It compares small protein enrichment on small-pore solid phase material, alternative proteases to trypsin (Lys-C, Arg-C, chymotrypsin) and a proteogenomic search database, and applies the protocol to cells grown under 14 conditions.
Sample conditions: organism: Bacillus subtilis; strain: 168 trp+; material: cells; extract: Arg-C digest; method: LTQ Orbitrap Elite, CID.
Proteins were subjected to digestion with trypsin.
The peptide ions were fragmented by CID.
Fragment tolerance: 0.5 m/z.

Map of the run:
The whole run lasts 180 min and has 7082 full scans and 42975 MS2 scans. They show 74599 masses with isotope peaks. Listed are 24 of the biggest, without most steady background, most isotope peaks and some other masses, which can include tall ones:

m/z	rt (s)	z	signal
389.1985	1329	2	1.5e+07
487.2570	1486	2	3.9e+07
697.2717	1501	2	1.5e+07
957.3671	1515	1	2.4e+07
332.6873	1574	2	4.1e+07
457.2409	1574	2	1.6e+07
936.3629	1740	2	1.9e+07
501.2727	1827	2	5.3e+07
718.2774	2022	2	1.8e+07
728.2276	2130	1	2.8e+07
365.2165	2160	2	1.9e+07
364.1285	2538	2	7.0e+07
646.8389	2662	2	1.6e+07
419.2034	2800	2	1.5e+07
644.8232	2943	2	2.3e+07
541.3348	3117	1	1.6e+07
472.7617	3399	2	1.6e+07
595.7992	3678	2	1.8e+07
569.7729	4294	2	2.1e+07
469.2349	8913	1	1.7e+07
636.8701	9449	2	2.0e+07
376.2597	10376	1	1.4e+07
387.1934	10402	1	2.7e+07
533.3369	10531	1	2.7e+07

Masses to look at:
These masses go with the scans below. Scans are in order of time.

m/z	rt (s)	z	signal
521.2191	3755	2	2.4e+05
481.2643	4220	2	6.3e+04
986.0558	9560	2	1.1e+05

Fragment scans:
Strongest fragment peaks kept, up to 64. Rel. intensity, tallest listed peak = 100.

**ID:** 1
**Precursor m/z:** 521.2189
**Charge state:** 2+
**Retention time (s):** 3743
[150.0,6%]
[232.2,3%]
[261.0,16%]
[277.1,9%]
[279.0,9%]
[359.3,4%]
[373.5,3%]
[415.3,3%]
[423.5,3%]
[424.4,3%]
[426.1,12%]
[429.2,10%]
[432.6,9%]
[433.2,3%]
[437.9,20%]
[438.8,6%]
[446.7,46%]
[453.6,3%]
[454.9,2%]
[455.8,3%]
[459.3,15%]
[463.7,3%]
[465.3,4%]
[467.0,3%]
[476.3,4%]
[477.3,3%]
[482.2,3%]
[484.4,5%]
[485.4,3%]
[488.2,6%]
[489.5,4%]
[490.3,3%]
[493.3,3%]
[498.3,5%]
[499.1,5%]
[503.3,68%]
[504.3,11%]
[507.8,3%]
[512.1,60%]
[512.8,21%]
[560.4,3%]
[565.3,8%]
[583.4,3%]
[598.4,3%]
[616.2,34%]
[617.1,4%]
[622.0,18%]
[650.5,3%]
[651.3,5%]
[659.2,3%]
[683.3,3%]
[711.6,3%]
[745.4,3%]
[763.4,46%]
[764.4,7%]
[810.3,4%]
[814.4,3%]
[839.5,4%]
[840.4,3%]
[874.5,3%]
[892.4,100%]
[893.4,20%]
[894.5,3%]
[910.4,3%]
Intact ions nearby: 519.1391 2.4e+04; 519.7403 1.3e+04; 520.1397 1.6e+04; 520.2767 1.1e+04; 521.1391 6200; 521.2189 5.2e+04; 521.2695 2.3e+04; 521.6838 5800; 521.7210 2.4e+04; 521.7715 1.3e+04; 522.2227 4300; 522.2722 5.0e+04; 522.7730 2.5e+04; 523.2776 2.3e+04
Sequence: DSREQFEM
Conf.: 99%
Could also be: -
Peak assignments: 150.0 -> y1 | 261.0 -> y2-H2O | 279.0 -> y2 | 426.1 -> y3 | 446.7 -> b7^2+ | 463.7 -> y7^2+ | 488.2 -> b4 | 512.1 -> p-H2O^2+ | 616.2 -> b5 | 617.1 -> b5 M+1 | 683.3 -> y5 | 763.4 -> b6 | 764.4 -> b6 M+1 | 892.4 -> b7 | 893.4 -> b7 M+1

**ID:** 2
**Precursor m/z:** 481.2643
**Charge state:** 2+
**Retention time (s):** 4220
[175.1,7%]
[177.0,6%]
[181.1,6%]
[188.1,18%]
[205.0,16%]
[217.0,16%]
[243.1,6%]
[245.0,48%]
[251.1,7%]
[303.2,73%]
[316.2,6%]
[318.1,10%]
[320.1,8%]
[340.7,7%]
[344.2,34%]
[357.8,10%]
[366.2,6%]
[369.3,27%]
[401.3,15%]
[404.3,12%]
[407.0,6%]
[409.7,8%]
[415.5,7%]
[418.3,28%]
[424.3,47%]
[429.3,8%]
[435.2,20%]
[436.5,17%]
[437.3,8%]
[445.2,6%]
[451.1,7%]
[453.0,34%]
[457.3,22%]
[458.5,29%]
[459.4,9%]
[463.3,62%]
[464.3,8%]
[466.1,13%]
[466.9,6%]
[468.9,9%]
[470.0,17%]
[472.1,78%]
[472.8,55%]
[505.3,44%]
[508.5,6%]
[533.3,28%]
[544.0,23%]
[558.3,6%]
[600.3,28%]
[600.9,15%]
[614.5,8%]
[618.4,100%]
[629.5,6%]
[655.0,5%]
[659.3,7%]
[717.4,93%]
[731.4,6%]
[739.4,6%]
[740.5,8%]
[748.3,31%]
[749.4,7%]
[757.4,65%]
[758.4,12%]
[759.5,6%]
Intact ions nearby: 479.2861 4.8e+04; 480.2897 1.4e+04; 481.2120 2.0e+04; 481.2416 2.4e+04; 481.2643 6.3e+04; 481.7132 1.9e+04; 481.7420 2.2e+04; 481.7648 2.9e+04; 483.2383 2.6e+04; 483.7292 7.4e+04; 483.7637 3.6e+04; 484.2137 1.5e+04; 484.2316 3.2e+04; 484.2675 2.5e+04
Sequence: DEVITSLGK
Conf.: 99%
Could also be: -
Peak assignments: 245.0 -> b2 | 316.2 -> a3 | 344.2 -> b3 | 404.3 -> y4 | 429.3 -> a4 | 457.3 -> b4 | 472.1 -> p-H2O^2+ | 505.3 -> y5 | 558.3 -> b5 | 618.4 -> y6 | 717.4 -> y7 | 740.5 -> b7-H2O

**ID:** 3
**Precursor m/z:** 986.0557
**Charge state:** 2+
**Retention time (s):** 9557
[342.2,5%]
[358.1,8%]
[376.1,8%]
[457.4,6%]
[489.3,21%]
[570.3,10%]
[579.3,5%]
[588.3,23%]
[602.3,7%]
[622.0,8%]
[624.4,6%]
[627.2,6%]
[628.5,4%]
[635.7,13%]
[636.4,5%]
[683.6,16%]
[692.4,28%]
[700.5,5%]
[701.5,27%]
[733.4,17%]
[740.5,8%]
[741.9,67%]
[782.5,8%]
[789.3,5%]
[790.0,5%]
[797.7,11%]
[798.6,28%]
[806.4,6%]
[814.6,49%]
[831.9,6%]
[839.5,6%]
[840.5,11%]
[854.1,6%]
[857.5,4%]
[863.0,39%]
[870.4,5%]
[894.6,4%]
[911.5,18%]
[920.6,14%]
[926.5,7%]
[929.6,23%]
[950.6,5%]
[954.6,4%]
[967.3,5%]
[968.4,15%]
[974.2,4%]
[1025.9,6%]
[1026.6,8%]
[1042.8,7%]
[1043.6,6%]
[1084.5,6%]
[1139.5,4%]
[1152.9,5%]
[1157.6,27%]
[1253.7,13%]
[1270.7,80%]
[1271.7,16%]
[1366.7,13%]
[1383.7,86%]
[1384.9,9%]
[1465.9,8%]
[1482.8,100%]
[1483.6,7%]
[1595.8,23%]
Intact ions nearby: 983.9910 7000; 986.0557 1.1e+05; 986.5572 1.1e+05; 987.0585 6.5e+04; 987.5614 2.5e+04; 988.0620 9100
Sequence: SVLSSKVIDNNIIVLEDL
Conf.: 99%
Could also be: -
Peak assignments: 358.1 -> y3-H2O | 376.1 -> y3 | 489.3 -> y4 | 570.3 -> y5-H2O | 588.3 -> y5 | 602.3 -> b6 | 692.4 -> b13^2+ | 701.5 -> y6 or b7 | 740.5 -> y13-H2O^2+ | 741.9 -> b14^2+ | 798.6 -> b15^2+ | 814.6 -> y7 or b8 | 863.0 -> b16^2+ | 911.5 -> b9-H2O or y8-NH3 | 920.6 -> b17^2+ | 929.6 -> b9 | 1026.6 -> b10-NH3 | 1157.6 -> y10 or b11 | 1253.7 -> b12-NH3 or y11-NH3 | 1270.7 -> y11 | 1271.7 -> y11 M+1 | 1366.7 -> b13-NH3 | 1383.7 -> b13 | 1384.9 -> b13 M+1 | 1465.9 -> b14-NH3 | 1482.8 -> b14 | 1595.8 -> b15

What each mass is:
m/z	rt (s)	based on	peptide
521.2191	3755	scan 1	DSREQFEM
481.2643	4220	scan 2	DEVITSLGK
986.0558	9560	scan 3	SVLSSKVIDNNIIVLEDL